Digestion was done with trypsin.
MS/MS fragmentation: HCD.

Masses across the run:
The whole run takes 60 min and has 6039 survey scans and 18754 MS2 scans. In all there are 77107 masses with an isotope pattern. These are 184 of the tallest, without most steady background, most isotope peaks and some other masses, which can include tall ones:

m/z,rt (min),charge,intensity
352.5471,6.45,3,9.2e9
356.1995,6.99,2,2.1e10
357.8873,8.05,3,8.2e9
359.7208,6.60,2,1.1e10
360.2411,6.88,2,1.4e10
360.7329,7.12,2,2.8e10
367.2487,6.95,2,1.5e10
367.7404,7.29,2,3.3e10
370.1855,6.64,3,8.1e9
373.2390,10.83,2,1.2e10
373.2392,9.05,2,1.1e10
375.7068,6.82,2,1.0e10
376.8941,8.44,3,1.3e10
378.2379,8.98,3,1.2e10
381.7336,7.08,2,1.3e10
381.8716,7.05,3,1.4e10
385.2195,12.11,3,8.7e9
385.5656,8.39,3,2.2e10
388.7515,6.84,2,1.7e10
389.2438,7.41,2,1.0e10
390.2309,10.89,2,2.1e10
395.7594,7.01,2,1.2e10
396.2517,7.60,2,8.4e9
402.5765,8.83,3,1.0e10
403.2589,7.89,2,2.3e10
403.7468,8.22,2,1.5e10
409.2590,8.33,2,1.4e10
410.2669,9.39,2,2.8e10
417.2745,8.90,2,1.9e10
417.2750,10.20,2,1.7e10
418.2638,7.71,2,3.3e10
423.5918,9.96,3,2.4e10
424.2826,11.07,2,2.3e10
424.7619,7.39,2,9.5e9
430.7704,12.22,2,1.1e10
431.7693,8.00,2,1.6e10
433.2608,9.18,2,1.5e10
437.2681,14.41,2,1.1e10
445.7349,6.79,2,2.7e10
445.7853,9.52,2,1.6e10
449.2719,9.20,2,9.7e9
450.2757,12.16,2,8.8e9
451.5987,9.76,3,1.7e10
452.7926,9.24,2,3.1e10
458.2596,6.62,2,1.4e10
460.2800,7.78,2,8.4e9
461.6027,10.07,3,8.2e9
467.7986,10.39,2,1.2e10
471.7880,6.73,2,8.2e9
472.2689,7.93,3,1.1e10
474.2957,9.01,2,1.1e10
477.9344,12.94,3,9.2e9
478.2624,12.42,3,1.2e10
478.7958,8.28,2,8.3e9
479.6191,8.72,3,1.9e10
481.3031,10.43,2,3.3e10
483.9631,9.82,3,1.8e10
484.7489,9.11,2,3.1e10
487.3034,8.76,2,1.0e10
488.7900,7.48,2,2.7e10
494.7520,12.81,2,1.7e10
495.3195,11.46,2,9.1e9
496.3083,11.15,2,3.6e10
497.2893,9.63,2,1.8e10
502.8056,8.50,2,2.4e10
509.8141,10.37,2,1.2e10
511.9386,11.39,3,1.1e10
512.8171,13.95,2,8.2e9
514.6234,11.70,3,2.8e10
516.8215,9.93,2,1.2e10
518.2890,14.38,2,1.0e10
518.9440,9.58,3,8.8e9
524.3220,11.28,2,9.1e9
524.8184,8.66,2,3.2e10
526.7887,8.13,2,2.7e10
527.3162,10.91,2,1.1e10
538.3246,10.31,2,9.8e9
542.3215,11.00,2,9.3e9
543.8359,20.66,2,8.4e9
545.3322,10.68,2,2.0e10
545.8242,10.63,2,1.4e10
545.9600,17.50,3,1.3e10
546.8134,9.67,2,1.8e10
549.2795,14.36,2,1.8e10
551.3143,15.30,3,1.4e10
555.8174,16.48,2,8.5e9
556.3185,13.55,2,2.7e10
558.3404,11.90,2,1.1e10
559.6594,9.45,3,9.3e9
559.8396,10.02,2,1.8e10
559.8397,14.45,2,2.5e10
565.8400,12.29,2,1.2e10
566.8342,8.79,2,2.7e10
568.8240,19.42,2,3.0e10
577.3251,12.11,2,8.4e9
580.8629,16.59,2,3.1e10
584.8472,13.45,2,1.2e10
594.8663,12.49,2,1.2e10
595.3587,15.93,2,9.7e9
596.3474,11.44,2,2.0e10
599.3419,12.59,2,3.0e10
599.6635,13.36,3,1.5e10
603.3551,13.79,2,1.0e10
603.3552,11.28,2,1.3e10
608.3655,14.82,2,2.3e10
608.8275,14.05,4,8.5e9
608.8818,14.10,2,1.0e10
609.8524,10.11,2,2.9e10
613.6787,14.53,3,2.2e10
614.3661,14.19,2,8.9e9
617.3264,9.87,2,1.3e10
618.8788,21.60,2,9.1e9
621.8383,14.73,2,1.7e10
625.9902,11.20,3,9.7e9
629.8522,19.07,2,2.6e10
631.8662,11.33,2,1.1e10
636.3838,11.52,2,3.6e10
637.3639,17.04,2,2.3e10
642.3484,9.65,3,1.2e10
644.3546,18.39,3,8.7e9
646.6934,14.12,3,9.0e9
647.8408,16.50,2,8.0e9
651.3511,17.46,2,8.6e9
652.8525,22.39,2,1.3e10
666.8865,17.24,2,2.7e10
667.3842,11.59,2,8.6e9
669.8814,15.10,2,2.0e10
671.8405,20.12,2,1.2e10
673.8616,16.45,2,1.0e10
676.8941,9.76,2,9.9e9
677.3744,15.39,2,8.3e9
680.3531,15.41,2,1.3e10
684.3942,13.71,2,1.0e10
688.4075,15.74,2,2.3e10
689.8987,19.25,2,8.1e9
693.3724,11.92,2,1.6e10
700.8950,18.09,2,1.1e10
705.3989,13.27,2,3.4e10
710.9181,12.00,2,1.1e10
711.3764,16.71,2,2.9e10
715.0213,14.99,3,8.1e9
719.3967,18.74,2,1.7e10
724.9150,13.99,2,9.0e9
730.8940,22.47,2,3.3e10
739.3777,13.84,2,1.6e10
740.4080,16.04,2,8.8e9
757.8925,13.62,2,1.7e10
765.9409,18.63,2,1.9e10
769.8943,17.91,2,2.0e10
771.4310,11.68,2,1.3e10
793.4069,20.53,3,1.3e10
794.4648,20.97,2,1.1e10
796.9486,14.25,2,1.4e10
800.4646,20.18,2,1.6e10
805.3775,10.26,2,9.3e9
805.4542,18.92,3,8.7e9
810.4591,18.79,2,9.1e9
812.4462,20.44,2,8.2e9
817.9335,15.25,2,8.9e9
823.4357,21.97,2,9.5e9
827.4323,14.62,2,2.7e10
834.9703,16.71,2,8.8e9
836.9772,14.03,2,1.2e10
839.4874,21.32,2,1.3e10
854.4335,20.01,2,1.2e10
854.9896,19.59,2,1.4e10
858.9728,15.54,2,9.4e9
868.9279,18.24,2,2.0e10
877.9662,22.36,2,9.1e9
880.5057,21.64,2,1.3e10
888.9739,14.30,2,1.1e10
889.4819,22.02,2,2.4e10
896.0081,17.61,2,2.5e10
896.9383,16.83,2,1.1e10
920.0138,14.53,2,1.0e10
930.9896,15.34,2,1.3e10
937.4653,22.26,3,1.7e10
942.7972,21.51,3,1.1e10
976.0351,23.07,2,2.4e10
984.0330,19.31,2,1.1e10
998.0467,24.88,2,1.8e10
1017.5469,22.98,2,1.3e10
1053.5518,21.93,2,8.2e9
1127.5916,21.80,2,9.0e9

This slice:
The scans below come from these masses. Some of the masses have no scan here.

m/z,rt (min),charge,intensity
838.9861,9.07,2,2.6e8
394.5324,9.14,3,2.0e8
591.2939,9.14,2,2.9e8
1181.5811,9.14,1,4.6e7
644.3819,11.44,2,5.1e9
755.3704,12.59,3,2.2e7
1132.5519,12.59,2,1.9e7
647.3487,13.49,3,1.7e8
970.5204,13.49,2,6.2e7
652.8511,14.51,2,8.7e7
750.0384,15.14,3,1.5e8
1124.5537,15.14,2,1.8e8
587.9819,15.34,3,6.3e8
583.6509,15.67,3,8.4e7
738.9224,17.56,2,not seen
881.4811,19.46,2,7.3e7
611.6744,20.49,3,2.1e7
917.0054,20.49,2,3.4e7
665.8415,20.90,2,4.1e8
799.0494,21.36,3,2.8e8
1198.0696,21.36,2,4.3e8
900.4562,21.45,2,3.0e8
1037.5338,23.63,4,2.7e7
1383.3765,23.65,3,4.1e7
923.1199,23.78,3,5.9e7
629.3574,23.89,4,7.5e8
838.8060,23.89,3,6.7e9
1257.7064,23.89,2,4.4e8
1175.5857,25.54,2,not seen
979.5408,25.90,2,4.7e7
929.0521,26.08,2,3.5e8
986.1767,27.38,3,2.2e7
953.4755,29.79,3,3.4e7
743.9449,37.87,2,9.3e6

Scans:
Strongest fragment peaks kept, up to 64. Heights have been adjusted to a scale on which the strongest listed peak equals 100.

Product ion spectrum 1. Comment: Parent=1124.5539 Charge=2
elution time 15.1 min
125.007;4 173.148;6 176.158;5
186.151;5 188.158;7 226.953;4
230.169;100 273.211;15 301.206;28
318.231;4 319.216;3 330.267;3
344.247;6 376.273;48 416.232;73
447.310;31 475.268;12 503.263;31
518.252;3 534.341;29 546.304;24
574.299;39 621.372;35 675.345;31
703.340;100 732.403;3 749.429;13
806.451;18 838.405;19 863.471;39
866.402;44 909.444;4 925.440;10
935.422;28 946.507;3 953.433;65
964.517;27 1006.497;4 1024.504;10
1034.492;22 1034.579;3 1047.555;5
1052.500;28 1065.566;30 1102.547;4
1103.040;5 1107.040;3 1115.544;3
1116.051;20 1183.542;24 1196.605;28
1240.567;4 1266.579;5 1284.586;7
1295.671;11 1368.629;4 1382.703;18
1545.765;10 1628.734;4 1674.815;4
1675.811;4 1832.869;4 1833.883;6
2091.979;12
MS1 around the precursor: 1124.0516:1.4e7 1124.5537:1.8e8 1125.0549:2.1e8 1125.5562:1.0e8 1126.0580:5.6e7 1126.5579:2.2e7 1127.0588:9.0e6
Sequence: [TMT6plex]-ADSAEYSVMTTGGQSSAK[TMT6plex] (99%)
Assignments: intact tag at 230.169, a1 at 273.211, b1 at 301.206, y1 at 376.273, b2 at 416.232, y2 at 447.310, a3 at 475.268, b3 at 503.263, y3 at 534.341, a4 at 546.304, b4 at 574.299, y4 at 621.372, a5 at 675.345, b5 at 703.340, y5-NH3 at 732.403, y5 at 749.429, y6 at 806.451, a6 at 838.405, y7 at 863.471, b6 at 866.402, a7 at 925.440, b7-H2O at 935.422, y8-H2O at 946.507, b7 at 953.433, y8 at 964.517, a8 at 1024.504, b8-H2O at 1034.492, y9-H2O at 1047.555, b8 at 1052.500, y9 at 1065.566, parent-H2O++ at 1115.544, b9 at 1183.542, y10 at 1196.605, b10-H2O at 1266.579, b10 at 1284.586, y11 at 1295.671, y12 at 1382.703, y13 at 1545.765, y14 at 1674.815, y14 isotope at 1675.811, y16 at 1832.869, y16 isotope at 1833.883

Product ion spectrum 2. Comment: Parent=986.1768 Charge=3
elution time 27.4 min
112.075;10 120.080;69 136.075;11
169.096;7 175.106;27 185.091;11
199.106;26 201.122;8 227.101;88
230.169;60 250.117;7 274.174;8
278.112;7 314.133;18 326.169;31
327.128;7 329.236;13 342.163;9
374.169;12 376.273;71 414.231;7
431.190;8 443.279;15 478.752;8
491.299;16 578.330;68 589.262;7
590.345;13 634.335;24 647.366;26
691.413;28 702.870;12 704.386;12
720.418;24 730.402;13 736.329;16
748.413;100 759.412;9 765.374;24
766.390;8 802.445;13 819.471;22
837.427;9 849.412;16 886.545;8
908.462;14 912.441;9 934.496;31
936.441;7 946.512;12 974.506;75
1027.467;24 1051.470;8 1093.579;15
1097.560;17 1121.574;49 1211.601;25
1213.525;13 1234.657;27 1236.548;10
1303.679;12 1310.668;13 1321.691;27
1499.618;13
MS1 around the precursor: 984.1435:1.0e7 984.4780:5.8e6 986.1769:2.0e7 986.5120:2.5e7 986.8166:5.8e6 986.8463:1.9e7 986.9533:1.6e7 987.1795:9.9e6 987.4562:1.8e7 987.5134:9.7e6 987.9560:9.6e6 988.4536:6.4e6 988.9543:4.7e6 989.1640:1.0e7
Sequence: [TMT6plex]-VNFGTPEFLSPEVVNYDQISDK[TMT6plex] (99%)
Assignments: Imm-F at 120.080, Imm-Y at 136.075, SP internal at 185.091, TP internal at 199.106, LS internal at 201.122, PE internal at 227.101, intact tag at 230.169, NY-CO internal at 250.117, NY internal at 278.112, SPE internal at 314.133, PEV internal at 326.169, b1 at 329.236, PEF internal at 374.169, y1 at 376.273, b2 at 443.279, y2 at 491.299, y3 at 578.330, b3 at 590.345, b4 at 647.366, y4 at 691.413, a5 at 720.418, b5-H2O at 730.402, b5 at 748.413, y5-NH3 at 802.445, y5 at 819.471, y6 at 934.496, a7 at 946.512, b7 at 974.506, a8 at 1093.579, y7 at 1097.560, b8 at 1121.574, y8 at 1211.601, b9 at 1234.657, b10-H2O at 1303.679, y9 at 1310.668, b10 at 1321.691

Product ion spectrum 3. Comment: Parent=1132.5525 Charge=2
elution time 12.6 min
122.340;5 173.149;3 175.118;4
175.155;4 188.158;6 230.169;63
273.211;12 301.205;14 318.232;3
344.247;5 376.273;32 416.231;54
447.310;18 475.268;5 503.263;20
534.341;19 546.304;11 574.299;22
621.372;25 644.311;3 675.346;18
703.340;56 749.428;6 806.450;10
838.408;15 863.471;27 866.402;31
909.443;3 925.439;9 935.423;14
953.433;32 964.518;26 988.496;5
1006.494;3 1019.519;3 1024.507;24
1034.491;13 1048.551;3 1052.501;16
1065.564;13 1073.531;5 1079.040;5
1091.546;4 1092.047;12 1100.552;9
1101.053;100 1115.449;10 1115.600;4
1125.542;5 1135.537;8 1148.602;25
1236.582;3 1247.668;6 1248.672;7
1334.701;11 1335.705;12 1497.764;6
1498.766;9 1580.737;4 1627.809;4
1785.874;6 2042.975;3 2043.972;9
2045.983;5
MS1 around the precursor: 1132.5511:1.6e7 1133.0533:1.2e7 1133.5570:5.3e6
Compared with scan 1, the neutral mass is about 16.00 Da heavier. The peaks in common include scan 1's y2, y3, y4, y5, y6, y7, y8 and y9.
Sequence: [TMT6plex]-ADSAEYSVM[Oxidation]TTGGQSSAK[TMT6plex] (99%)
Assignments: intact tag at 230.169, a1 at 273.211, b1 at 301.205, y1 at 376.273, b2 at 416.231, y2 at 447.310, a3 at 475.268, b3 at 503.263, y3 at 534.341, a4 at 546.304, b4 at 574.299, y4 at 621.372, a5 at 675.346, b5 at 703.340, y5 at 749.428, y6 at 806.450, a6 at 838.408, y7 at 863.471, b6 at 866.402, a7 at 925.439, b7-H2O at 935.423, b7 at 953.433, y8 at 964.518, a8 at 1024.507, b8-H2O at 1034.491, b8 at 1052.501, y9 at 1065.564, parent-CH4SO++ at 1100.552, b9-CH4SO at 1135.537, y10-CH4SO at 1148.602, b10-CH4SO at 1236.582, y11-CH4SO at 1247.668, y11-CH4SO isotope at 1248.672, y12-CH4SO at 1334.701, y12-CH4SO isotope at 1335.705, y13-CH4SO at 1497.764, y13-CH4SO isotope at 1498.766

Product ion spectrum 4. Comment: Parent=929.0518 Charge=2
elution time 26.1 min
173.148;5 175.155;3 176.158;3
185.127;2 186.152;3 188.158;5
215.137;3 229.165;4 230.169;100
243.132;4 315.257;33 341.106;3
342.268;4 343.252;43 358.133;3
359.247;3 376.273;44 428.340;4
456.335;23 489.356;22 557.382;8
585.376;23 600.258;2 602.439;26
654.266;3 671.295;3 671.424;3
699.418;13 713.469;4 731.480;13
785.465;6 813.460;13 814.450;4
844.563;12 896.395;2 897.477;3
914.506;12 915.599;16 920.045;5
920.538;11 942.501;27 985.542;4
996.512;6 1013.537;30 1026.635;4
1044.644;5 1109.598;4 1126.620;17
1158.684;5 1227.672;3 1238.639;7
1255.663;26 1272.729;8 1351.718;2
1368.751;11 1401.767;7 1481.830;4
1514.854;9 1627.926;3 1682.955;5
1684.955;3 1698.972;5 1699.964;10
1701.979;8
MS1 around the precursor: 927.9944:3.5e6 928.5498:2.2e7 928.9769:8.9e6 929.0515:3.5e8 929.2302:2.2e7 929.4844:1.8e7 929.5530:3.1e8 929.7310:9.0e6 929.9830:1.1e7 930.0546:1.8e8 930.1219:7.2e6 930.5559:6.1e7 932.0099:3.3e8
Sequence: [TMT6plex]-ILENNEALELLK[TMT6plex] (99%)
Assignments: AL internal at 185.127, LE-CO internal at 215.137, intact tag at 230.169, LE internal at 243.132, a1 at 315.257, b1 at 343.252, ENN internal at 358.133, y1-NH3 at 359.247, y1 at 376.273, a2 at 428.340, b2 at 456.335, y2 at 489.356, a3 at 557.382, b3 at 585.376, y3 at 602.439, a4 at 671.424, b4 at 699.418, y4-H2O at 713.469, y4 at 731.480, a5 at 785.465, b5 at 813.460, y5 at 844.563, a6 at 914.506, y6 at 915.599, parent-H2O++ at 920.045, parent-NH3++ at 920.538, b6 at 942.501, a7 at 985.542, b7-NH3 at 996.512, b7 at 1013.537, y7-H2O at 1026.635, y7 at 1044.644, b8-NH3 at 1109.598, b8 at 1126.620, y8 at 1158.684, a9 at 1227.672, b9-NH3 at 1238.639, b9 at 1255.663, y9 at 1272.729, b10-NH3 at 1351.718, b10 at 1368.751, y10 at 1401.767, b11 at 1481.830, y11 at 1514.854

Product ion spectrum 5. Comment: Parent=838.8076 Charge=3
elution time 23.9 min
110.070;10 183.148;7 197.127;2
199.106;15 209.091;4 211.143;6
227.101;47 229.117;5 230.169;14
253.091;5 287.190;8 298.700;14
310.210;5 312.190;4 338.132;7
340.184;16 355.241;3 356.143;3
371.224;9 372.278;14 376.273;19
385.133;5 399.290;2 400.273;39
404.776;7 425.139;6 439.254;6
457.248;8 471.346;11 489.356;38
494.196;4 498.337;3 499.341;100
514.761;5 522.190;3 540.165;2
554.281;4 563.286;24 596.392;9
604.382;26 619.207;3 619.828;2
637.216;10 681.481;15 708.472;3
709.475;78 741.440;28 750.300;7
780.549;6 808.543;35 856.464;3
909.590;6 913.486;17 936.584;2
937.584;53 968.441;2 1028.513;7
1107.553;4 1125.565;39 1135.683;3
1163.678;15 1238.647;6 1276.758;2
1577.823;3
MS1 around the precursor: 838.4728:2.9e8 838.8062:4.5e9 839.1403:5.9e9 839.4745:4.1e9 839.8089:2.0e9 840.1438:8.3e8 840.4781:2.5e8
Sequence: [TMT6plex]-GIVPIVEPEILPDGDHDLK[TMT6plex] (99%)
Assignments: Imm-H at 110.070, PI-CO internal at 183.148, VP internal at 197.127, EP-CO internal at 199.106, EP-H2O internal at 209.091, PI internal at 211.143, EP internal at 227.101, VE internal at 229.117, intact tag at 230.169, DH internal at 253.091, b1 at 287.190, IVP internal at 310.210, EPE-H2O internal at 338.132, PEI internal at 340.184, EPE internal at 356.143, y4++ at 371.224, a2 at 372.278, y1 at 376.273, PDGD internal at 385.133, b2 at 400.273, DGDH internal at 425.139, PIVE internal at 439.254, y6++ at 457.248, a3 at 471.346, y2 at 489.356, b3 at 499.341, y7++ at 514.761, PDGDH internal at 522.190, y8-H2O++ at 554.281, y8++ at 563.286, b4 at 596.392, y3 at 604.382, y9++ at 619.828, PDGDHD internal at 637.216, a5 at 681.481, b5 at 709.475, y4 at 741.440, a6 at 780.549, b6 at 808.543, y5 at 856.464, a7 at 909.590, y6 at 913.486, b7 at 937.584, y7 at 1028.513, y8-H2O at 1107.553, y8 at 1125.565, a9 at 1135.683, b9 at 1163.678, y9 at 1238.647, b10 at 1276.758, y12 at 1577.823

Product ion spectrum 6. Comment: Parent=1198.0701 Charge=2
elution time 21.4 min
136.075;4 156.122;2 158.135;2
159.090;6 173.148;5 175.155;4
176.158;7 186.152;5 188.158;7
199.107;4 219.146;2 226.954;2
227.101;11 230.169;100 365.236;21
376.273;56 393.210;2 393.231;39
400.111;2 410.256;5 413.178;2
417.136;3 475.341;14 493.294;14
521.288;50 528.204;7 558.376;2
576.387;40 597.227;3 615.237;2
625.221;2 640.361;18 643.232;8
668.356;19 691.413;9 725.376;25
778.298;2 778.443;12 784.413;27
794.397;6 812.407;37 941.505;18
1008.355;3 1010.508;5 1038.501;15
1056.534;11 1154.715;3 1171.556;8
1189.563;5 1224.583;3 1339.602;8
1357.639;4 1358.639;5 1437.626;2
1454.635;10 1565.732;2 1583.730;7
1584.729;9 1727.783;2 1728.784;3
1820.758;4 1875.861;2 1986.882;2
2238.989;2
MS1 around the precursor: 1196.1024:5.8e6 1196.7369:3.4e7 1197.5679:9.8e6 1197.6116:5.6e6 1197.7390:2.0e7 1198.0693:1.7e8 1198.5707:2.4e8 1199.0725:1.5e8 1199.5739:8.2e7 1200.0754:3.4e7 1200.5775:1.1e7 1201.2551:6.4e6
Sequence: [TMT6plex]-YQFGSPEWDDYSDTVK[TMT6plex] (99%)
Assignments: Imm-Y at 136.075, Imm-W at 159.090, PE-CO internal at 199.107, PE internal at 227.101, intact tag at 230.169, a1 at 365.236, y1 at 376.273, b1 at 393.231, PEW internal at 413.178, WDD internal at 417.136, y2 at 475.341, a2 at 493.294, b2 at 521.288, PEWD internal at 528.204, y3-H2O at 558.376, y3 at 576.387, a3 at 640.361, PEWDD internal at 643.232, b3 at 668.356, y4 at 691.413, b4 at 725.376, y5 at 778.443, a5 at 784.413, b5-H2O at 794.397, b5 at 812.407, y6 at 941.505, a7 at 1010.508, b7 at 1038.501, y7 at 1056.534, y8 at 1171.556, parent-NH3++ at 1189.563, b8 at 1224.583, b9 at 1339.602, y9 at 1357.639, y9 isotope at 1358.639, b10 at 1454.635, y11-H2O at 1565.732, y11 at 1583.730, y11 isotope at 1584.729, y13 at 1727.783, y13 isotope at 1728.784

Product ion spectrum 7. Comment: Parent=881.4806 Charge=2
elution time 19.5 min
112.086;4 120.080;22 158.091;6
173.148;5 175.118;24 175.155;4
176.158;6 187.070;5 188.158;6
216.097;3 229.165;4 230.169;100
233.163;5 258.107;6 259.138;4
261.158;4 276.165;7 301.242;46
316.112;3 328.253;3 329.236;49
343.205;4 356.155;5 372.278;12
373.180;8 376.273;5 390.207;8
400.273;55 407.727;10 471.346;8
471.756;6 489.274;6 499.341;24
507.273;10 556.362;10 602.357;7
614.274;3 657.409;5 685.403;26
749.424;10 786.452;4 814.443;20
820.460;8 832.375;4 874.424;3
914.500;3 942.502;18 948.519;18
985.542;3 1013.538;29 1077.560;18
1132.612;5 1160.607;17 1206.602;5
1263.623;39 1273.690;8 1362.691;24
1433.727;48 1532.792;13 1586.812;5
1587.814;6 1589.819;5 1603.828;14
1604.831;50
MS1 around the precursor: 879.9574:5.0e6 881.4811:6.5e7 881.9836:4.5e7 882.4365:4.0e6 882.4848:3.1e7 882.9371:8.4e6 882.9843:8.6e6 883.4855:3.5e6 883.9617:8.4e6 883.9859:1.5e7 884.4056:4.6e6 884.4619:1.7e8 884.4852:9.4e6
Sequence: [TMT6plex]-VAVGEEQAFLVNTR (99%)
Assignments: Imm-R-NH3 at 112.086, Imm-F at 120.080, y1-NH3 at 158.091, y1 at 175.118, GE internal at 187.070, NT internal at 216.097, intact tag at 230.169, FL-CO internal at 233.163, EQ internal at 258.107, y2-NH3 at 259.138, FL internal at 261.158, y2 at 276.165, a1 at 301.242, GEE internal at 316.112, b1 at 329.236, a2 at 372.278, y3-NH3 at 373.180, y3 at 390.207, b2 at 400.273, a3 at 471.346, y4 at 489.274, b3 at 499.341, b4 at 556.362, y5 at 602.357, a5 at 657.409, b5 at 685.403, y6 at 749.424, a6 at 786.452, b6 at 814.443, y7 at 820.460, b7 at 942.502, y8 at 948.519, a8 at 985.542, b8 at 1013.538, y9 at 1077.560, a9 at 1132.612, b9 at 1160.607, y10 at 1206.602, y11 at 1263.623, b10 at 1273.690, y12 at 1362.691, y13 at 1433.727

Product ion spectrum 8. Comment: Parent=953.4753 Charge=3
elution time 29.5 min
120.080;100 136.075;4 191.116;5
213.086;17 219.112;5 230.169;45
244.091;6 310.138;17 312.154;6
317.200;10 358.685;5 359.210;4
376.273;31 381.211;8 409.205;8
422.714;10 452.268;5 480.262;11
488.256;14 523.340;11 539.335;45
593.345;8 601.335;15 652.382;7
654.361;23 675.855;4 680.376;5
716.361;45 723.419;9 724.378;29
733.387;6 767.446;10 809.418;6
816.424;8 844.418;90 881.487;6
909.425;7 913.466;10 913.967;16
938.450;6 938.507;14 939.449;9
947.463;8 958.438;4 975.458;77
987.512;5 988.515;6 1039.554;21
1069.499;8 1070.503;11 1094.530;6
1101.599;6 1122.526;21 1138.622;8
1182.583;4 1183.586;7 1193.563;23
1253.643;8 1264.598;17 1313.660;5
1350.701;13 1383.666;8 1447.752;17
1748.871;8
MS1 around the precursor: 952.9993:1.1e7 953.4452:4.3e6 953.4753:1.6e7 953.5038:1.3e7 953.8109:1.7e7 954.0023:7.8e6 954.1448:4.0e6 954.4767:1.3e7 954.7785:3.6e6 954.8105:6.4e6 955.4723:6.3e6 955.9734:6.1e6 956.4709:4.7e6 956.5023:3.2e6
Sequence: [TMT6plex]-EEIDQMFAAFPPDVTGNLDYK[TMT6plex] (99%)
Assignments: Imm-F at 120.080, Imm-Y at 136.075, FA-CO internal at 191.116, PD internal at 213.086, FA internal at 219.112, intact tag at 230.169, DQ internal at 244.091, PPD internal at 310.138, PDV internal at 312.154, b1 at 359.210, y1 at 376.273, PPDV internal at 409.205, b2 at 488.256, y2 at 539.335, b3 at 601.335, y3 at 654.361, y10++ at 675.855, b4 at 716.361, y11++ at 724.378, y4 at 767.446, a5 at 816.424, b5 at 844.418, y5 at 881.487, y6 at 938.507, parent-H2O+++ at 947.463, b6-NH3 at 958.438, b6 at 975.458, y7 at 1039.554, a7 at 1094.530, b7 at 1122.526, y8 at 1138.622, b8 at 1193.563, y9 at 1253.643, b9 at 1264.598, y10 at 1350.701, y11 at 1447.752
Probable second peptide in the scan: [TMT6plex]-SYLSEEMIAEFK[TMT6plex], 2+, precursor 953.00. Ions: b2 at 480.262, y2 at 523.340, b3 at 593.345, y3 at 652.382, b4 at 680.376, y4 at 723.419, b5 at 809.418, b7 at 1069.499, b8 at 1182.583

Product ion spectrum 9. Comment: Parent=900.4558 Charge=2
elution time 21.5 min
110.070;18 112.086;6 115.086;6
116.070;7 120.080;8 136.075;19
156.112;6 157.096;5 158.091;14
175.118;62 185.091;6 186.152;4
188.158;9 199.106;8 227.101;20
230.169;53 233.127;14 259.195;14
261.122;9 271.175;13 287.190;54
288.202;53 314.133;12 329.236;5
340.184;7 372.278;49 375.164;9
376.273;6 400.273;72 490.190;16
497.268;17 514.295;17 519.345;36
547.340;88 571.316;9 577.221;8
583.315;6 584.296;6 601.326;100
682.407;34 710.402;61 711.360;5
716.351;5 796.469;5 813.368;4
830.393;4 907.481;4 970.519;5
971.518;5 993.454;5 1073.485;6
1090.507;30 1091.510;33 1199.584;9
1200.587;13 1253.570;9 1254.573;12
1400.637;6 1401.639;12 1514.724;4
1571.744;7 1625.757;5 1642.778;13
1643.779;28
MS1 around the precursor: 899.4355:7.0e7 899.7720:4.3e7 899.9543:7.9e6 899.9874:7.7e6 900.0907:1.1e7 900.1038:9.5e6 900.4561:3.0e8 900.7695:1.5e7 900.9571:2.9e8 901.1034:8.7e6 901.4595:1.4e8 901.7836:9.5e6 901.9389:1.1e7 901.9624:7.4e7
Sequence: [TMT6plex]-GLFYPYNDSPELR (99%)
Assignments: Imm-R-NH3 at 112.086, Imm-F at 120.080, Imm-Y at 136.075, SP-CO internal at 157.096, y1-NH3 at 158.091, y1 at 175.118, SP internal at 185.091, PE-CO internal at 199.106, PE internal at 227.101, intact tag at 230.169, YP-CO internal at 233.127, a1 at 259.195, YP internal at 261.122, y2-NH3 at 271.175, b1 at 287.190, y2 at 288.202, SPE internal at 314.133, PEL internal at 340.184, a2 at 372.278, PYN internal at 375.164, b2 at 400.273, PYND internal at 490.190, y4-NH3 at 497.268, y4 at 514.295, a3 at 519.345, b3 at 547.340, PYNDS internal at 577.221, y5-H2O at 583.315, y5-NH3 at 584.296, y5 at 601.326, a4 at 682.407, b4 at 710.402, y6 at 716.351, y7-NH3 at 813.368, y7 at 830.393, b6 at 970.519, b6 isotope at 971.518, y8 at 993.454, y9-NH3 at 1073.485, y9 at 1090.507, y9 isotope at 1091.510, b8 at 1199.584, b8 isotope at 1200.587, y10 at 1253.570, y10 isotope at 1254.573, y11 at 1400.637

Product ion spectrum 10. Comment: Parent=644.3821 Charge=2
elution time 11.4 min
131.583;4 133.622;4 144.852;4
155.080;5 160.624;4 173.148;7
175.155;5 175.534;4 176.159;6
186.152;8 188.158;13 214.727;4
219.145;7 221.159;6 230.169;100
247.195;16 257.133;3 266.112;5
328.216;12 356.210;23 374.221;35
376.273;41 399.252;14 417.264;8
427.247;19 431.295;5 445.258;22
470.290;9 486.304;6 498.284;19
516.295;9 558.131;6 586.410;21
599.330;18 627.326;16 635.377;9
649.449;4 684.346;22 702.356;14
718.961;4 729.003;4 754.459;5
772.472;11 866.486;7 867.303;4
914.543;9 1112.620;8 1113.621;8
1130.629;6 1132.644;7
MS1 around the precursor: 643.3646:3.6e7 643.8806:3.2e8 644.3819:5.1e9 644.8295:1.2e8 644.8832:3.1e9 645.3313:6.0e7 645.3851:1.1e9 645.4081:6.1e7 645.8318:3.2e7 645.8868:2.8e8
Sequence: none found

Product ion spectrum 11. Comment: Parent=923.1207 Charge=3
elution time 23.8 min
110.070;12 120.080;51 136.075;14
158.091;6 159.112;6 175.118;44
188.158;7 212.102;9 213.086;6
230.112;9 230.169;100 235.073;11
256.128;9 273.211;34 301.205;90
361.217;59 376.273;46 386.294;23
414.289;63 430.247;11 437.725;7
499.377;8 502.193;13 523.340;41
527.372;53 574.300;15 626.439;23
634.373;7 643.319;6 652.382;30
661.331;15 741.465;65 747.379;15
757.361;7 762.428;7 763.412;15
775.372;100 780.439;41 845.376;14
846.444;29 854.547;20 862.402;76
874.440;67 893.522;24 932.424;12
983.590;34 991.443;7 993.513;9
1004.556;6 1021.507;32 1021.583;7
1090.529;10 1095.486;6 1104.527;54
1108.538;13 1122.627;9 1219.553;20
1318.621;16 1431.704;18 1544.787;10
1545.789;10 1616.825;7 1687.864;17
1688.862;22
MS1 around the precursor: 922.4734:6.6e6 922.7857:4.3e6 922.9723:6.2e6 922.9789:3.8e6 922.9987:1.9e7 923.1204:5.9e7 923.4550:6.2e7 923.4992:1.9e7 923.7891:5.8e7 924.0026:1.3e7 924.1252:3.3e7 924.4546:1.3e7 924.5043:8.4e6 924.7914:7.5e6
Sequence: [TMT6plex]-AEGSSNVFSM[Oxidation]FDQTQIQEFK[TMT6plex] (99%)
Assignments: Imm-F at 120.080, QT-H2O internal at 212.102, QT internal at 230.112, intact tag at 230.169, SM[Oxidation] internal at 235.073, a1 at 273.211, b1 at 301.205, y1 at 376.273, b2 at 430.247, y2 at 523.340, b4 at 574.300, y3-H2O at 634.373, b5-H2O at 643.319, y3 at 652.382, b5 at 661.331, a6 at 747.379, b6-H2O at 757.361, y4-H2O at 762.428, y4-NH3 at 763.412, b6 at 775.372, y4 at 780.439, a7 at 846.444, b7 at 874.440, y5 at 893.522, a8 at 993.513, y6-NH3 at 1004.556, b8 at 1021.507, y6 at 1021.583, b9-H2O at 1090.529, b9 at 1108.538, y7 at 1122.627

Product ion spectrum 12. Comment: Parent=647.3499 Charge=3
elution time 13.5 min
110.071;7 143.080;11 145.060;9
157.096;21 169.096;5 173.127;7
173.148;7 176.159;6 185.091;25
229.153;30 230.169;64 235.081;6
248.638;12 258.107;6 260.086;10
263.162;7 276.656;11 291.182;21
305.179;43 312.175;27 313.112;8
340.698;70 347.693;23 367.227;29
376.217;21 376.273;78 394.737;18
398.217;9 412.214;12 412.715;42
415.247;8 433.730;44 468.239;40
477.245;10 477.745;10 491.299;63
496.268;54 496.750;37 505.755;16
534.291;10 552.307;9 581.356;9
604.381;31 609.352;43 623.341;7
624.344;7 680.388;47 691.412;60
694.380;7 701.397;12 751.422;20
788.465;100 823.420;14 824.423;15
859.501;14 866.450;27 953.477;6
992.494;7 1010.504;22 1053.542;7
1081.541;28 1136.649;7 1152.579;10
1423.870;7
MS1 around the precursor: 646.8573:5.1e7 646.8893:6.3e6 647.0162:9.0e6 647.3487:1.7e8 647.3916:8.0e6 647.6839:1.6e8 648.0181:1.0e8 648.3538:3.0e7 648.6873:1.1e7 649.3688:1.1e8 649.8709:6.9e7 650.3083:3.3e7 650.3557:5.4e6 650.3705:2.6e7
Sequence: [TMT6plex]-HELAADSGAAPSIDK[TMT6plex] (99%)
Assignments: Imm-H at 110.071, AA internal at 143.080, SG internal at 145.060, PS-CO internal at 157.096, AP internal at 169.096, PS internal at 185.091, intact tag at 230.169, b2++ at 248.638, AAD internal at 258.107, DSG internal at 260.086, b3++ at 305.179, b4++ at 340.698, b1 at 367.227, b5++ at 376.217, y1 at 376.273, y5++ at 394.737, b6++ at 433.730, b7-H2O++ at 468.239, b7++ at 477.245, b7++ isotope at 477.745, y2 at 491.299, b2 at 496.268, b8-H2O++ at 496.750, b8++ at 505.755, a3 at 581.356, y3 at 604.381, b3 at 609.352, b4 at 680.388, y4 at 691.412, b5 at 751.422, y5 at 788.465, y6 at 859.501, b6 at 866.450, b7 at 953.477, b8-H2O at 992.494, b8 at 1010.504, a9 at 1053.542, b9 at 1081.541, b10 at 1152.579

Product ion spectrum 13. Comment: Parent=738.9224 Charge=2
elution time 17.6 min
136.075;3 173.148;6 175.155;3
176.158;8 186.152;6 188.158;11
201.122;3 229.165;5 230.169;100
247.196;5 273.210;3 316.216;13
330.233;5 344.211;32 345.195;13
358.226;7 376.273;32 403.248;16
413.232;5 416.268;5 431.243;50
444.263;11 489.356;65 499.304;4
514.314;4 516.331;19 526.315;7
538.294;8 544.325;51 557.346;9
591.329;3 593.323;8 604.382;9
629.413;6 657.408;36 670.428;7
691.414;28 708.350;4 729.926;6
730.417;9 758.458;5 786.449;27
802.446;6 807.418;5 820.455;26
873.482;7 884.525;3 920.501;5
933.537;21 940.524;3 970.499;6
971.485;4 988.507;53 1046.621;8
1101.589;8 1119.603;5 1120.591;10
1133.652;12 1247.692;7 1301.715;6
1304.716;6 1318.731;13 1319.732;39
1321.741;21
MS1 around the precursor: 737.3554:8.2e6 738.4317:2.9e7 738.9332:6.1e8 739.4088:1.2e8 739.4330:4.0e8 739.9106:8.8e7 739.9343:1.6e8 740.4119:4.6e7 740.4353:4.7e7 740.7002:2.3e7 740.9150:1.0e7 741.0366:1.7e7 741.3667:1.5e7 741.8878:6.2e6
Sequence: [TMT6plex]-DVIIVDC[Carbamidomethyl]GK[TMT6plex] (90%)
Assignments: intact tag at 230.169, b1 at 345.195, y1 at 376.273, a2 at 416.268, b2 at 444.263, b3 at 557.346, y3 at 593.323, b4 at 670.428, y4 at 708.350, parent-NH3++ at 730.417, y5 at 807.418, b6 at 884.525, y6 at 920.501
Probable second peptide in the scan: [TMT6plex]-NSLIESDLK[TMT6plex], 2+, precursor 738.93. Ions: b2 at 431.243, y2 at 489.356, b3 at 544.325, y3 at 604.382, b4 at 657.408, y4 at 691.414, b5 at 786.449, y5 at 820.455, b6 at 873.482, y6 at 933.537, b7 at 988.507, y7 at 1046.621, b8 at 1101.589, y8 at 1133.652

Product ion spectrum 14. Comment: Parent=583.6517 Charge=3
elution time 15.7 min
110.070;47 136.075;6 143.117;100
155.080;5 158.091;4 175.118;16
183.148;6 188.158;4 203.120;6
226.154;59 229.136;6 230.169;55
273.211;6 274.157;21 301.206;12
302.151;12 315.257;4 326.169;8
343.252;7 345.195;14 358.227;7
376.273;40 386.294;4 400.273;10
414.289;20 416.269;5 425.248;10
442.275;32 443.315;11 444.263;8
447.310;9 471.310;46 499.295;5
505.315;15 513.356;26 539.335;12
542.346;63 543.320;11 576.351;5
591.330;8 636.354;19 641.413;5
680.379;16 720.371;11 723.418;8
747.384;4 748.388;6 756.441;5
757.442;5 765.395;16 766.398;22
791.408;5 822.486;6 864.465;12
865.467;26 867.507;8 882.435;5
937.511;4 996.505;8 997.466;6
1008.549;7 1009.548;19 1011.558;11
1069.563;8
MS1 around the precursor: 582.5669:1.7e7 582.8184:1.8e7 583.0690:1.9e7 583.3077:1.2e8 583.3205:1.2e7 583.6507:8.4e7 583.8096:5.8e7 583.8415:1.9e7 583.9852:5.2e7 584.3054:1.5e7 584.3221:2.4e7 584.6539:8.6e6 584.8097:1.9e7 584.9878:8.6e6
Sequence: [TMT6plex]-LGAAPLDSDHTPGIR (99%)
Assignments: Imm-H at 110.070, y1-NH3 at 158.091, y1 at 175.118, intact tag at 230.169, a1 at 315.257, PLD internal at 326.169, b1 at 343.252, b2 at 400.273, y4-NH3 at 425.248, y4 at 442.275, a3 at 443.315, b3 at 471.310, b4 at 542.346, y5 at 543.320, y6 at 680.379, b7 at 867.507, y8 at 882.435, y9 at 997.466, b9 at 1069.563

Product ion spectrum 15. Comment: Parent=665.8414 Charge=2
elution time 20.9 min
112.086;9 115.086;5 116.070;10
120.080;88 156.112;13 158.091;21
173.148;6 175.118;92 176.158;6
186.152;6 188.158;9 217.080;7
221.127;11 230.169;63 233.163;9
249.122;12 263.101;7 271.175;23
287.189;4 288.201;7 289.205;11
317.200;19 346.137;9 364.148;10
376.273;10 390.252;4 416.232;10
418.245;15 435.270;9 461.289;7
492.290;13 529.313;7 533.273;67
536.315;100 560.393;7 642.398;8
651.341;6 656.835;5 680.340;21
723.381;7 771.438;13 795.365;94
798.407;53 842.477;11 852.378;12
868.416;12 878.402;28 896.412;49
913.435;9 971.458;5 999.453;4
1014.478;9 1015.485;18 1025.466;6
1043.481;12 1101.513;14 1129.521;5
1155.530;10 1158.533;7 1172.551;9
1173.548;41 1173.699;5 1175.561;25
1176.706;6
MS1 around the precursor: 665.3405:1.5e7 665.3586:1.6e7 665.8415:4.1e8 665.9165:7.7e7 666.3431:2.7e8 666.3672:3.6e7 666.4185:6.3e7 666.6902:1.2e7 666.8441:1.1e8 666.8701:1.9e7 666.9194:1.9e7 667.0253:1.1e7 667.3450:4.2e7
Sequence: [TMT6plex]-STDFDTFLR (99%)
Assignments: Imm-R-NH3 at 112.086, Imm-F at 120.080, y1-NH3 at 158.091, y1 at 175.118, TD internal at 217.080, TF-CO internal at 221.127, intact tag at 230.169, TF internal at 249.122, DF internal at 263.101, y2-NH3 at 271.175, y2 at 288.201, a1 at 289.205, b1 at 317.200, TDF-H2O internal at 346.137, TDF internal at 364.148, a2 at 390.252, b2 at 418.245, y3 at 435.270, b3 at 533.273, y4 at 536.315, y5 at 651.341, parent-H2O++ at 656.835, b4 at 680.340, b5 at 795.365, y6 at 798.407, a6 at 868.416, b6-H2O at 878.402, b6 at 896.412, y7 at 913.435, y8 at 1014.478, a7 at 1015.485, b7-H2O at 1025.466, b7 at 1043.481

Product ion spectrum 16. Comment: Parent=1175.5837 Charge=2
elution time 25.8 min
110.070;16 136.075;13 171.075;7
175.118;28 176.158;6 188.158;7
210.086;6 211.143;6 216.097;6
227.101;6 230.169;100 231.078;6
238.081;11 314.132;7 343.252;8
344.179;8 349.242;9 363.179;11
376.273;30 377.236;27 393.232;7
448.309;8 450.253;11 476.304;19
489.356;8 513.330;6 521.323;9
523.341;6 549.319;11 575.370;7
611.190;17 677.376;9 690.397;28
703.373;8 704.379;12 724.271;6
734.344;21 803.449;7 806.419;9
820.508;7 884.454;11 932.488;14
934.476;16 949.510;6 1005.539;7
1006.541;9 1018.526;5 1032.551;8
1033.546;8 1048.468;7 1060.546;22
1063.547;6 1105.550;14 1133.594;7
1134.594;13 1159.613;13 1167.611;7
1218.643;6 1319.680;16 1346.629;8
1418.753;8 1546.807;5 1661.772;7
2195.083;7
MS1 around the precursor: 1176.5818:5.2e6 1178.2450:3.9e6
Sequence: [TMT6plex]-FVVDLSDQVAPTDIEEGMR (99%)
Assignments: y1 at 175.118, intact tag at 230.169, PTD internal at 314.132, a1 at 349.242, y3 at 363.179, b1 at 377.236, a2 at 448.309, b2 at 476.304, b3 at 575.370, b4 at 690.397, y6 at 734.344, b7 at 1005.539, b7 isotope at 1006.541, b8 at 1133.594

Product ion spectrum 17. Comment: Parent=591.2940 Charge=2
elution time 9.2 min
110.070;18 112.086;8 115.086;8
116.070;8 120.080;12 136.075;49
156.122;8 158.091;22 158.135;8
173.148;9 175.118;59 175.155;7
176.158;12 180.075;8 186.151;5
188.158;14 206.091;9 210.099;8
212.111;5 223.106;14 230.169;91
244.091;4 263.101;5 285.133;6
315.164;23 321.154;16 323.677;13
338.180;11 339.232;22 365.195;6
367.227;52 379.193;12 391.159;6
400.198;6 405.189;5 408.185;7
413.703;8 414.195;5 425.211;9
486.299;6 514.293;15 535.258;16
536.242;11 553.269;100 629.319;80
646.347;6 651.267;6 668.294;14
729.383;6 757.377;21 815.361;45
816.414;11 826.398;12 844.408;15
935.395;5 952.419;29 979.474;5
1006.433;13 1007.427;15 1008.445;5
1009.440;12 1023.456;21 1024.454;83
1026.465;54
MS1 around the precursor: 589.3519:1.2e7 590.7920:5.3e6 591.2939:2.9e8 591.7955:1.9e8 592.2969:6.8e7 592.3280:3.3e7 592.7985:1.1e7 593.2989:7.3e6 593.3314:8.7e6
Sequence: [TMT6plex]-HFDQSYR (99%)
Assignments: Imm-H at 110.070, Imm-R-NH3 at 112.086, Imm-F at 120.080, Imm-Y at 136.075, y1-NH3 at 158.091, y1 at 175.118, intact tag at 230.169, DQ internal at 244.091, FD internal at 263.101, y2-NH3 at 321.154, y2 at 338.180, a1 at 339.232, b1 at 367.227, b4++ at 379.193, FDQ internal at 391.159, y6++ at 408.185, b5-H2O++ at 413.703, b5-NH3++ at 414.195, y3 at 425.211, a2 at 486.299, b2 at 514.293, y4-H2O at 535.258, y4-NH3 at 536.242, y4 at 553.269, b3 at 629.319, y5-NH3 at 651.267, y5 at 668.294, a4 at 729.383, b4 at 757.377, y6 at 815.361, a5 at 816.414, b5-H2O at 826.398, b5 at 844.408

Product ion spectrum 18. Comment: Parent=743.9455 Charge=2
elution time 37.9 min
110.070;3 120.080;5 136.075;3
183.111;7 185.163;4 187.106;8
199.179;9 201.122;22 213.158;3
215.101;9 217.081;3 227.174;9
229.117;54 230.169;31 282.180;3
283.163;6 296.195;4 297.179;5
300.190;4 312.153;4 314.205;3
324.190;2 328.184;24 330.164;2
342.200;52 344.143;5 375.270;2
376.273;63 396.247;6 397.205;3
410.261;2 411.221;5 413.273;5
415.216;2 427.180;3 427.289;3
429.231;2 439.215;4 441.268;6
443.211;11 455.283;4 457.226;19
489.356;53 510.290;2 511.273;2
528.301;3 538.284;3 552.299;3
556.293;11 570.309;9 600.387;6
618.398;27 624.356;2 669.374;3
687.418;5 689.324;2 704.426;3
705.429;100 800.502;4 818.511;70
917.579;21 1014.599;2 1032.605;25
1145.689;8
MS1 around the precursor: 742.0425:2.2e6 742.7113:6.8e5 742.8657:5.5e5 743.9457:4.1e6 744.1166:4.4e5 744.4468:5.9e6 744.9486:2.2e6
Sequence: LDILDVLSEIK[TMT6plex] (99%)
Assignments: VL-CO internal at 185.163, DV-CO internal at 187.106, IL-CO internal at 199.179, a2 at 201.122, VL internal at 213.158, DV internal at 215.101, SE internal at 217.081, IL internal at 227.174, b2 at 229.117, intact tag at 230.169, VLS-H2O internal at 282.180, VLS internal at 300.190, LSE-H2O internal at 312.153, a3 at 314.205, b3-H2O at 324.190, LDV internal at 328.184, LSE internal at 330.164, b3 at 342.200, y1 at 376.273, DVLS internal at 415.216, a4 at 427.289, VLSE internal at 429.231, ILDV internal at 441.268, b4 at 455.283, DILD internal at 457.226, y2 at 489.356, b5-H2O at 552.299, b5 at 570.309, y3-H2O at 600.387, y3 at 618.398, b6 at 669.374, y4-H2O at 687.418, y4 at 705.429, y5-H2O at 800.502, y5 at 818.511, y6 at 917.579, y7-H2O at 1014.599, y7 at 1032.605, y8 at 1145.689

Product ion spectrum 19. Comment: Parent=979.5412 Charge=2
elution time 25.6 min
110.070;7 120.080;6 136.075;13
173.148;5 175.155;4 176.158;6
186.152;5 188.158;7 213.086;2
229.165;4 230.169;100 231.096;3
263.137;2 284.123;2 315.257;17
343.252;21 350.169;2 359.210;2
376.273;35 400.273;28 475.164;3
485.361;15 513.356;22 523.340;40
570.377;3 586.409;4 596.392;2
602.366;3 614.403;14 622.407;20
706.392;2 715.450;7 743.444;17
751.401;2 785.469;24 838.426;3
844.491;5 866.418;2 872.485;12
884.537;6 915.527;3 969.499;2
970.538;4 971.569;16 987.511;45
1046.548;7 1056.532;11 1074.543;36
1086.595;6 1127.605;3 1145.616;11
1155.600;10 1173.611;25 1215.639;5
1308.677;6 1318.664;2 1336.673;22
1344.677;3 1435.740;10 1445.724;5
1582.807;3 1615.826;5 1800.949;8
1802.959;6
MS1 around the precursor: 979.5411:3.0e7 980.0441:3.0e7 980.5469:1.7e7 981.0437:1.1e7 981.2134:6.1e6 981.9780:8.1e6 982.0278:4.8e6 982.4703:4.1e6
Sequence: [TMT6plex]-LGLTEEDSVYVFK[TMT6plex] (99%)
Assignments: Imm-F at 120.080, Imm-Y at 136.075, TE-H2O internal at 213.086, intact tag at 230.169, TE internal at 231.096, VY internal at 263.137, a1 at 315.257, b1 at 343.252, SVY internal at 350.169, y1 at 376.273, b2 at 400.273, TEED internal at 475.164, a3 at 485.361, b3 at 513.356, y2 at 523.340, a4 at 586.409, b4-H2O at 596.392, b4 at 614.403, y3 at 622.407, a5 at 715.450, b5 at 743.444, y4 at 785.469, a6 at 844.491, b6 at 872.485, y5 at 884.537, b7-H2O at 969.499, parent-H2O++ at 970.538, y6 at 971.569, b7 at 987.511, a8 at 1046.548, b8-H2O at 1056.532, b8 at 1074.543, y7 at 1086.595, a9 at 1145.616, b9-H2O at 1155.600, b9 at 1173.611, y8 at 1215.639, a10 at 1308.677, b10-H2O at 1318.664, b10 at 1336.673, y9 at 1344.677, b11 at 1435.740, y10 at 1445.724, b12 at 1582.807, y12 at 1615.826

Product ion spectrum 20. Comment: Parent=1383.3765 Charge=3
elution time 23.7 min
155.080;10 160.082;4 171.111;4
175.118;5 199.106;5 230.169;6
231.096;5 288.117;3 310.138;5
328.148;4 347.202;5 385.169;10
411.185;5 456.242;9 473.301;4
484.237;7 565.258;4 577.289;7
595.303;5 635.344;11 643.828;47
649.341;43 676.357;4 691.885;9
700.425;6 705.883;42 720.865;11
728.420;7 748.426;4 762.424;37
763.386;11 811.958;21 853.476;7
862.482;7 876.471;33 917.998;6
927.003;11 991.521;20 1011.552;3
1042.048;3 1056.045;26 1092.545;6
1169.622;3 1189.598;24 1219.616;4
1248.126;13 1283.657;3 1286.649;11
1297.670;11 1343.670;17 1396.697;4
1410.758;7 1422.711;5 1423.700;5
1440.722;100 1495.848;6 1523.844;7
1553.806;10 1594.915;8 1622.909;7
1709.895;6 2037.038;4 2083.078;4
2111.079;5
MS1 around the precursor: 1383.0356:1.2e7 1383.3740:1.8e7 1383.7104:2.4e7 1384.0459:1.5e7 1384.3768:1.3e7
Sequence: [TMT6plex]-SRPSAPWTGQIIVTEEEPTEGVIPGPPTDLSVTEATR picked at isotope +1 (99%)
Assignments: PG internal at 155.080, PT-CO internal at 171.111, y1 at 175.118, PT internal at 199.106, intact tag at 230.169, TE internal at 231.096, TEG internal at 288.117, EPT-H2O internal at 310.138, EPT internal at 328.148, y3 at 347.202, PTEG internal at 385.169, PPTD internal at 411.185, b2 at 473.301, PTEGV internal at 484.237, PGPPTD internal at 565.258, y5 at 577.289, y11++ at 595.303, y12++ at 643.828, b10++ at 649.341, y6 at 676.357, a5 at 700.425, b11++ at 705.883, y14++ at 720.865, b5 at 728.420, b12++ at 762.424, y7 at 763.386, b13++ at 811.958, b14-H2O++ at 853.476, b14++ at 862.482, y8 at 876.471, b15-H2O++ at 917.998, b15++ at 927.003, b16++ at 991.521, b7 at 1011.552, b17++ at 1056.045, y10 at 1092.545, b9 at 1169.622, y11 at 1189.598, b20++ at 1219.616, b21++ at 1248.126, y12 at 1286.649, b10 at 1297.670, y13 at 1343.670, b11 at 1410.758, y14-H2O at 1422.711, y14-NH3 at 1423.700, y14 at 1440.722, a12 at 1495.848, b12 at 1523.844, y15 at 1553.806, a13 at 1594.915, b13 at 1622.909, y17 at 1709.895, y20 at 2037.038, a17 at 2083.078, b17 at 2111.079

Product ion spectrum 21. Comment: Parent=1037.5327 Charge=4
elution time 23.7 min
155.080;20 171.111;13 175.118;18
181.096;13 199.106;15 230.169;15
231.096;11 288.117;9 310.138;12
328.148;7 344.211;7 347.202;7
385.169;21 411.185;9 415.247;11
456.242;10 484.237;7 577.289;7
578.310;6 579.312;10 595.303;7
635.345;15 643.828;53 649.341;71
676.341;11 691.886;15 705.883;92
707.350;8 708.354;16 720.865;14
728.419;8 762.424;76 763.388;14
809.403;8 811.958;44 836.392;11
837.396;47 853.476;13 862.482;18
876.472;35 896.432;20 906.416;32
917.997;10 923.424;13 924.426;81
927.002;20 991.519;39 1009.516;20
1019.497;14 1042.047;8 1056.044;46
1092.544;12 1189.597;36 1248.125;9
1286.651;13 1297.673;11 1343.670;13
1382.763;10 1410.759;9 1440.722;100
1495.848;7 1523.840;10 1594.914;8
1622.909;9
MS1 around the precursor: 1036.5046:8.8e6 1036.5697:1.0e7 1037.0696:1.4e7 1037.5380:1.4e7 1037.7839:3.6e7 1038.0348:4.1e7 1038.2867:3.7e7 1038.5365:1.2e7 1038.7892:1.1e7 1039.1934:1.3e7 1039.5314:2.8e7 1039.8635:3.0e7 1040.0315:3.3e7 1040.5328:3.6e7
Sequence: [TMT6plex]-SRPSAPWTGQIIVTEEEPTEGVIPGPPTDLSVTEATR (99%)
Assignments: PG internal at 155.080, PT-CO internal at 171.111, y1 at 175.118, PT-H2O internal at 181.096, PT internal at 199.106, intact tag at 230.169, TE internal at 231.096, TEG internal at 288.117, EPT-H2O internal at 310.138, EPT internal at 328.148, y3 at 347.202, PTEG internal at 385.169, PPTD internal at 411.185, PTEGV internal at 484.237, y5 at 577.289, y11++ at 595.303, y12++ at 643.828, b10++ at 649.341, b11++ at 705.883, y14++ at 720.865, b5 at 728.419, b12++ at 762.424, y7 at 763.388, b13++ at 811.958, b14-H2O++ at 853.476, b14++ at 862.482, y8 at 876.472, b15-H2O++ at 917.997, b15++ at 927.002, b16++ at 991.519, b17++ at 1056.044, y10 at 1092.544, y11 at 1189.597, b21++ at 1248.125, y12 at 1286.651, b10 at 1297.673, y13 at 1343.670, a11 at 1382.763, b11 at 1410.759, y14 at 1440.722, a12 at 1495.848, b12 at 1523.840, a13 at 1594.914, b13 at 1622.909

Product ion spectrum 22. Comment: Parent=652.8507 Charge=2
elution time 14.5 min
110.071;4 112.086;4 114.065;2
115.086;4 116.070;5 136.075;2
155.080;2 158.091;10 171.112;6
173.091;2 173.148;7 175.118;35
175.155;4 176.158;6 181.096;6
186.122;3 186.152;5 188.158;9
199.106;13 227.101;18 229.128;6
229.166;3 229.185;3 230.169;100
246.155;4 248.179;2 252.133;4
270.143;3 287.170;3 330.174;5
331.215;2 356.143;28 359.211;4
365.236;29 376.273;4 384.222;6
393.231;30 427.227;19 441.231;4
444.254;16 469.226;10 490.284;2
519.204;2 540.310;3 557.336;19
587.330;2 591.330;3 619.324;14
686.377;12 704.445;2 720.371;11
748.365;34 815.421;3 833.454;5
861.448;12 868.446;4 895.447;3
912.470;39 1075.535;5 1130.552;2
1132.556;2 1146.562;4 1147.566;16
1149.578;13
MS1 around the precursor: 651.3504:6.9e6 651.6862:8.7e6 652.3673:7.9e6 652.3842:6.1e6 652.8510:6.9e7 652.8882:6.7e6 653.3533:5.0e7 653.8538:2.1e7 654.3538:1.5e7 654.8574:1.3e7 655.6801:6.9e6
Sequence: [TMT6plex]-YPEELPTAR (99%)
Assignments: Imm-R-NH3 at 112.086, Imm-Y at 136.075, TA-H2O internal at 155.080, y1-NH3 at 158.091, PT-CO internal at 171.112, TA internal at 173.091, y1 at 175.118, PT-H2O internal at 181.096, PT internal at 199.106, PE internal at 227.101, y2-NH3 at 229.128, intact tag at 230.169, y2 at 246.155, PTA-H2O internal at 252.133, PTA internal at 270.143, y3-NH3 at 330.174, PEE internal at 356.143, a1 at 365.236, b1 at 393.231, y4-NH3 at 427.227, ELPT internal at 441.231, y4 at 444.254, PEEL internal at 469.226, b2 at 490.284, y5-NH3 at 540.310, y5 at 557.336, a3 at 591.330, b3 at 619.324, y6 at 686.377, a4 at 720.371, b4 at 748.365, y7 at 815.421, a5 at 833.454, b5 at 861.448, y8-NH3 at 895.447, y8 at 912.470

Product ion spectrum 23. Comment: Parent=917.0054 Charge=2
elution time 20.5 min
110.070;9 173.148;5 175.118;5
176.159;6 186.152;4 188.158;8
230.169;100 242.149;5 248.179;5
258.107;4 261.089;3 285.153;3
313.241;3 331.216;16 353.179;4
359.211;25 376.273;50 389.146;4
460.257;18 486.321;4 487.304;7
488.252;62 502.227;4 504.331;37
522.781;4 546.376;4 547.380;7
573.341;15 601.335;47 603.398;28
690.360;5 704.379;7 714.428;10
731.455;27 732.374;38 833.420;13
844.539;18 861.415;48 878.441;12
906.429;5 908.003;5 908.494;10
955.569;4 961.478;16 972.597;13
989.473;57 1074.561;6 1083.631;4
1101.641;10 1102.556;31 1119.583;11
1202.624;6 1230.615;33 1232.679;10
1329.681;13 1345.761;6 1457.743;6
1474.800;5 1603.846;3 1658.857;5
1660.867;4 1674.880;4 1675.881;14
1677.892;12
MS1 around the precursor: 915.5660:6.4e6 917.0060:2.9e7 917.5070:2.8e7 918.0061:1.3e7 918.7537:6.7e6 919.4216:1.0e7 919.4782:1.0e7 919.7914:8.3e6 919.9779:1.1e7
Sequence: [TMT6plex]-EELMEQLQVQK[TMT6plex] (99%)
Assignments: intact tag at 230.169, QL internal at 242.149, EQ internal at 258.107, ME internal at 261.089, a1 at 331.216, b1 at 359.211, y1 at 376.273, MEQ internal at 389.146, a2 at 460.257, y2-H2O at 486.321, y2-NH3 at 487.304, b2 at 488.252, LMEQ internal at 502.227, y2 at 504.331, a3 at 573.341, b3 at 601.335, y3 at 603.398, a4 at 704.379, y4-NH3 at 714.428, y4 at 731.455, b4 at 732.374, a5 at 833.420, y5 at 844.539, b5 at 861.415, parent-H2O++ at 908.003, parent-NH3++ at 908.494, y6-NH3 at 955.569, a6 at 961.478, y6 at 972.597, b6 at 989.473, a7 at 1074.561, y7-H2O at 1083.631, y7 at 1101.641, b7 at 1102.556, a8 at 1202.624, b8 at 1230.615, y8 at 1232.679, b9 at 1329.681, y9 at 1345.761, b10 at 1457.743, y10 at 1474.800

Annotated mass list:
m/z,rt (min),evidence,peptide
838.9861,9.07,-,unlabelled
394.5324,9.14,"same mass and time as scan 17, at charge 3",[TMT6plex]-HFDQSYR
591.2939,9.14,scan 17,[TMT6plex]-HFDQSYR
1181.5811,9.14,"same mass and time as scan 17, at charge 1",[TMT6plex]-HFDQSYR
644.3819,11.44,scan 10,unlabelled
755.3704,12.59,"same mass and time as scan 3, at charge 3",[TMT6plex]-ADSAEYSVM[Oxidation]TTGGQSSAK[TMT6plex]
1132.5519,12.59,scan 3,[TMT6plex]-ADSAEYSVM[Oxidation]TTGGQSSAK[TMT6plex]
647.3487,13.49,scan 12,[TMT6plex]-HELAADSGAAPSIDK[TMT6plex]
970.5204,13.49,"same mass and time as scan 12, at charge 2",[TMT6plex]-HELAADSGAAPSIDK[TMT6plex]
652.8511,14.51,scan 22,[TMT6plex]-YPEELPTAR
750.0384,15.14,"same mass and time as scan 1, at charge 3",[TMT6plex]-ADSAEYSVMTTGGQSSAK[TMT6plex]
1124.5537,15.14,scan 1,[TMT6plex]-ADSAEYSVMTTGGQSSAK[TMT6plex]
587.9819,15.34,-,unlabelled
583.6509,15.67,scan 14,[TMT6plex]-LGAAPLDSDHTPGIR
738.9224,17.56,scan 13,[TMT6plex]-DVIIVDC[Carbamidomethyl]GK[TMT6plex]
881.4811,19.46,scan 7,[TMT6plex]-VAVGEEQAFLVNTR
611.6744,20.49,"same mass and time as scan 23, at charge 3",[TMT6plex]-EELMEQLQVQK[TMT6plex]
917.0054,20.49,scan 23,[TMT6plex]-EELMEQLQVQK[TMT6plex]
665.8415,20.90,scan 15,[TMT6plex]-STDFDTFLR
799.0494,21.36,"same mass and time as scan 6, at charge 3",[TMT6plex]-YQFGSPEWDDYSDTVK[TMT6plex]
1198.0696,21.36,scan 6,[TMT6plex]-YQFGSPEWDDYSDTVK[TMT6plex]
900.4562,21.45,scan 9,[TMT6plex]-GLFYPYNDSPELR
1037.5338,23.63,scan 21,[TMT6plex]-SRPSAPWTGQIIVTEEEPTEGVIPGPPTDLSVTEATR
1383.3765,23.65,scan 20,[TMT6plex]-SRPSAPWTGQIIVTEEEPTEGVIPGPPTDLSVTEATR picked at isotope +1
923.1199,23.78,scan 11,[TMT6plex]-AEGSSNVFSM[Oxidation]FDQTQIQEFK[TMT6plex]
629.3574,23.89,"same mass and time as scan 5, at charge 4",[TMT6plex]-GIVPIVEPEILPDGDHDLK[TMT6plex]
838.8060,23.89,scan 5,[TMT6plex]-GIVPIVEPEILPDGDHDLK[TMT6plex]
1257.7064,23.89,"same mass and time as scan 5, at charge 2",[TMT6plex]-GIVPIVEPEILPDGDHDLK[TMT6plex]
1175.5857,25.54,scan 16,[TMT6plex]-FVVDLSDQVAPTDIEEGMR
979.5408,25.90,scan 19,[TMT6plex]-LGLTEEDSVYVFK[TMT6plex]
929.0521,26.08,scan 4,[TMT6plex]-ILENNEALELLK[TMT6plex]
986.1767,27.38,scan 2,[TMT6plex]-VNFGTPEFLSPEVVNYDQISDK[TMT6plex]
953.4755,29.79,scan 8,[TMT6plex]-EEIDQMFAAFPPDVTGNLDYK[TMT6plex]
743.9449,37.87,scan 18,LDILDVLSEIK[TMT6plex]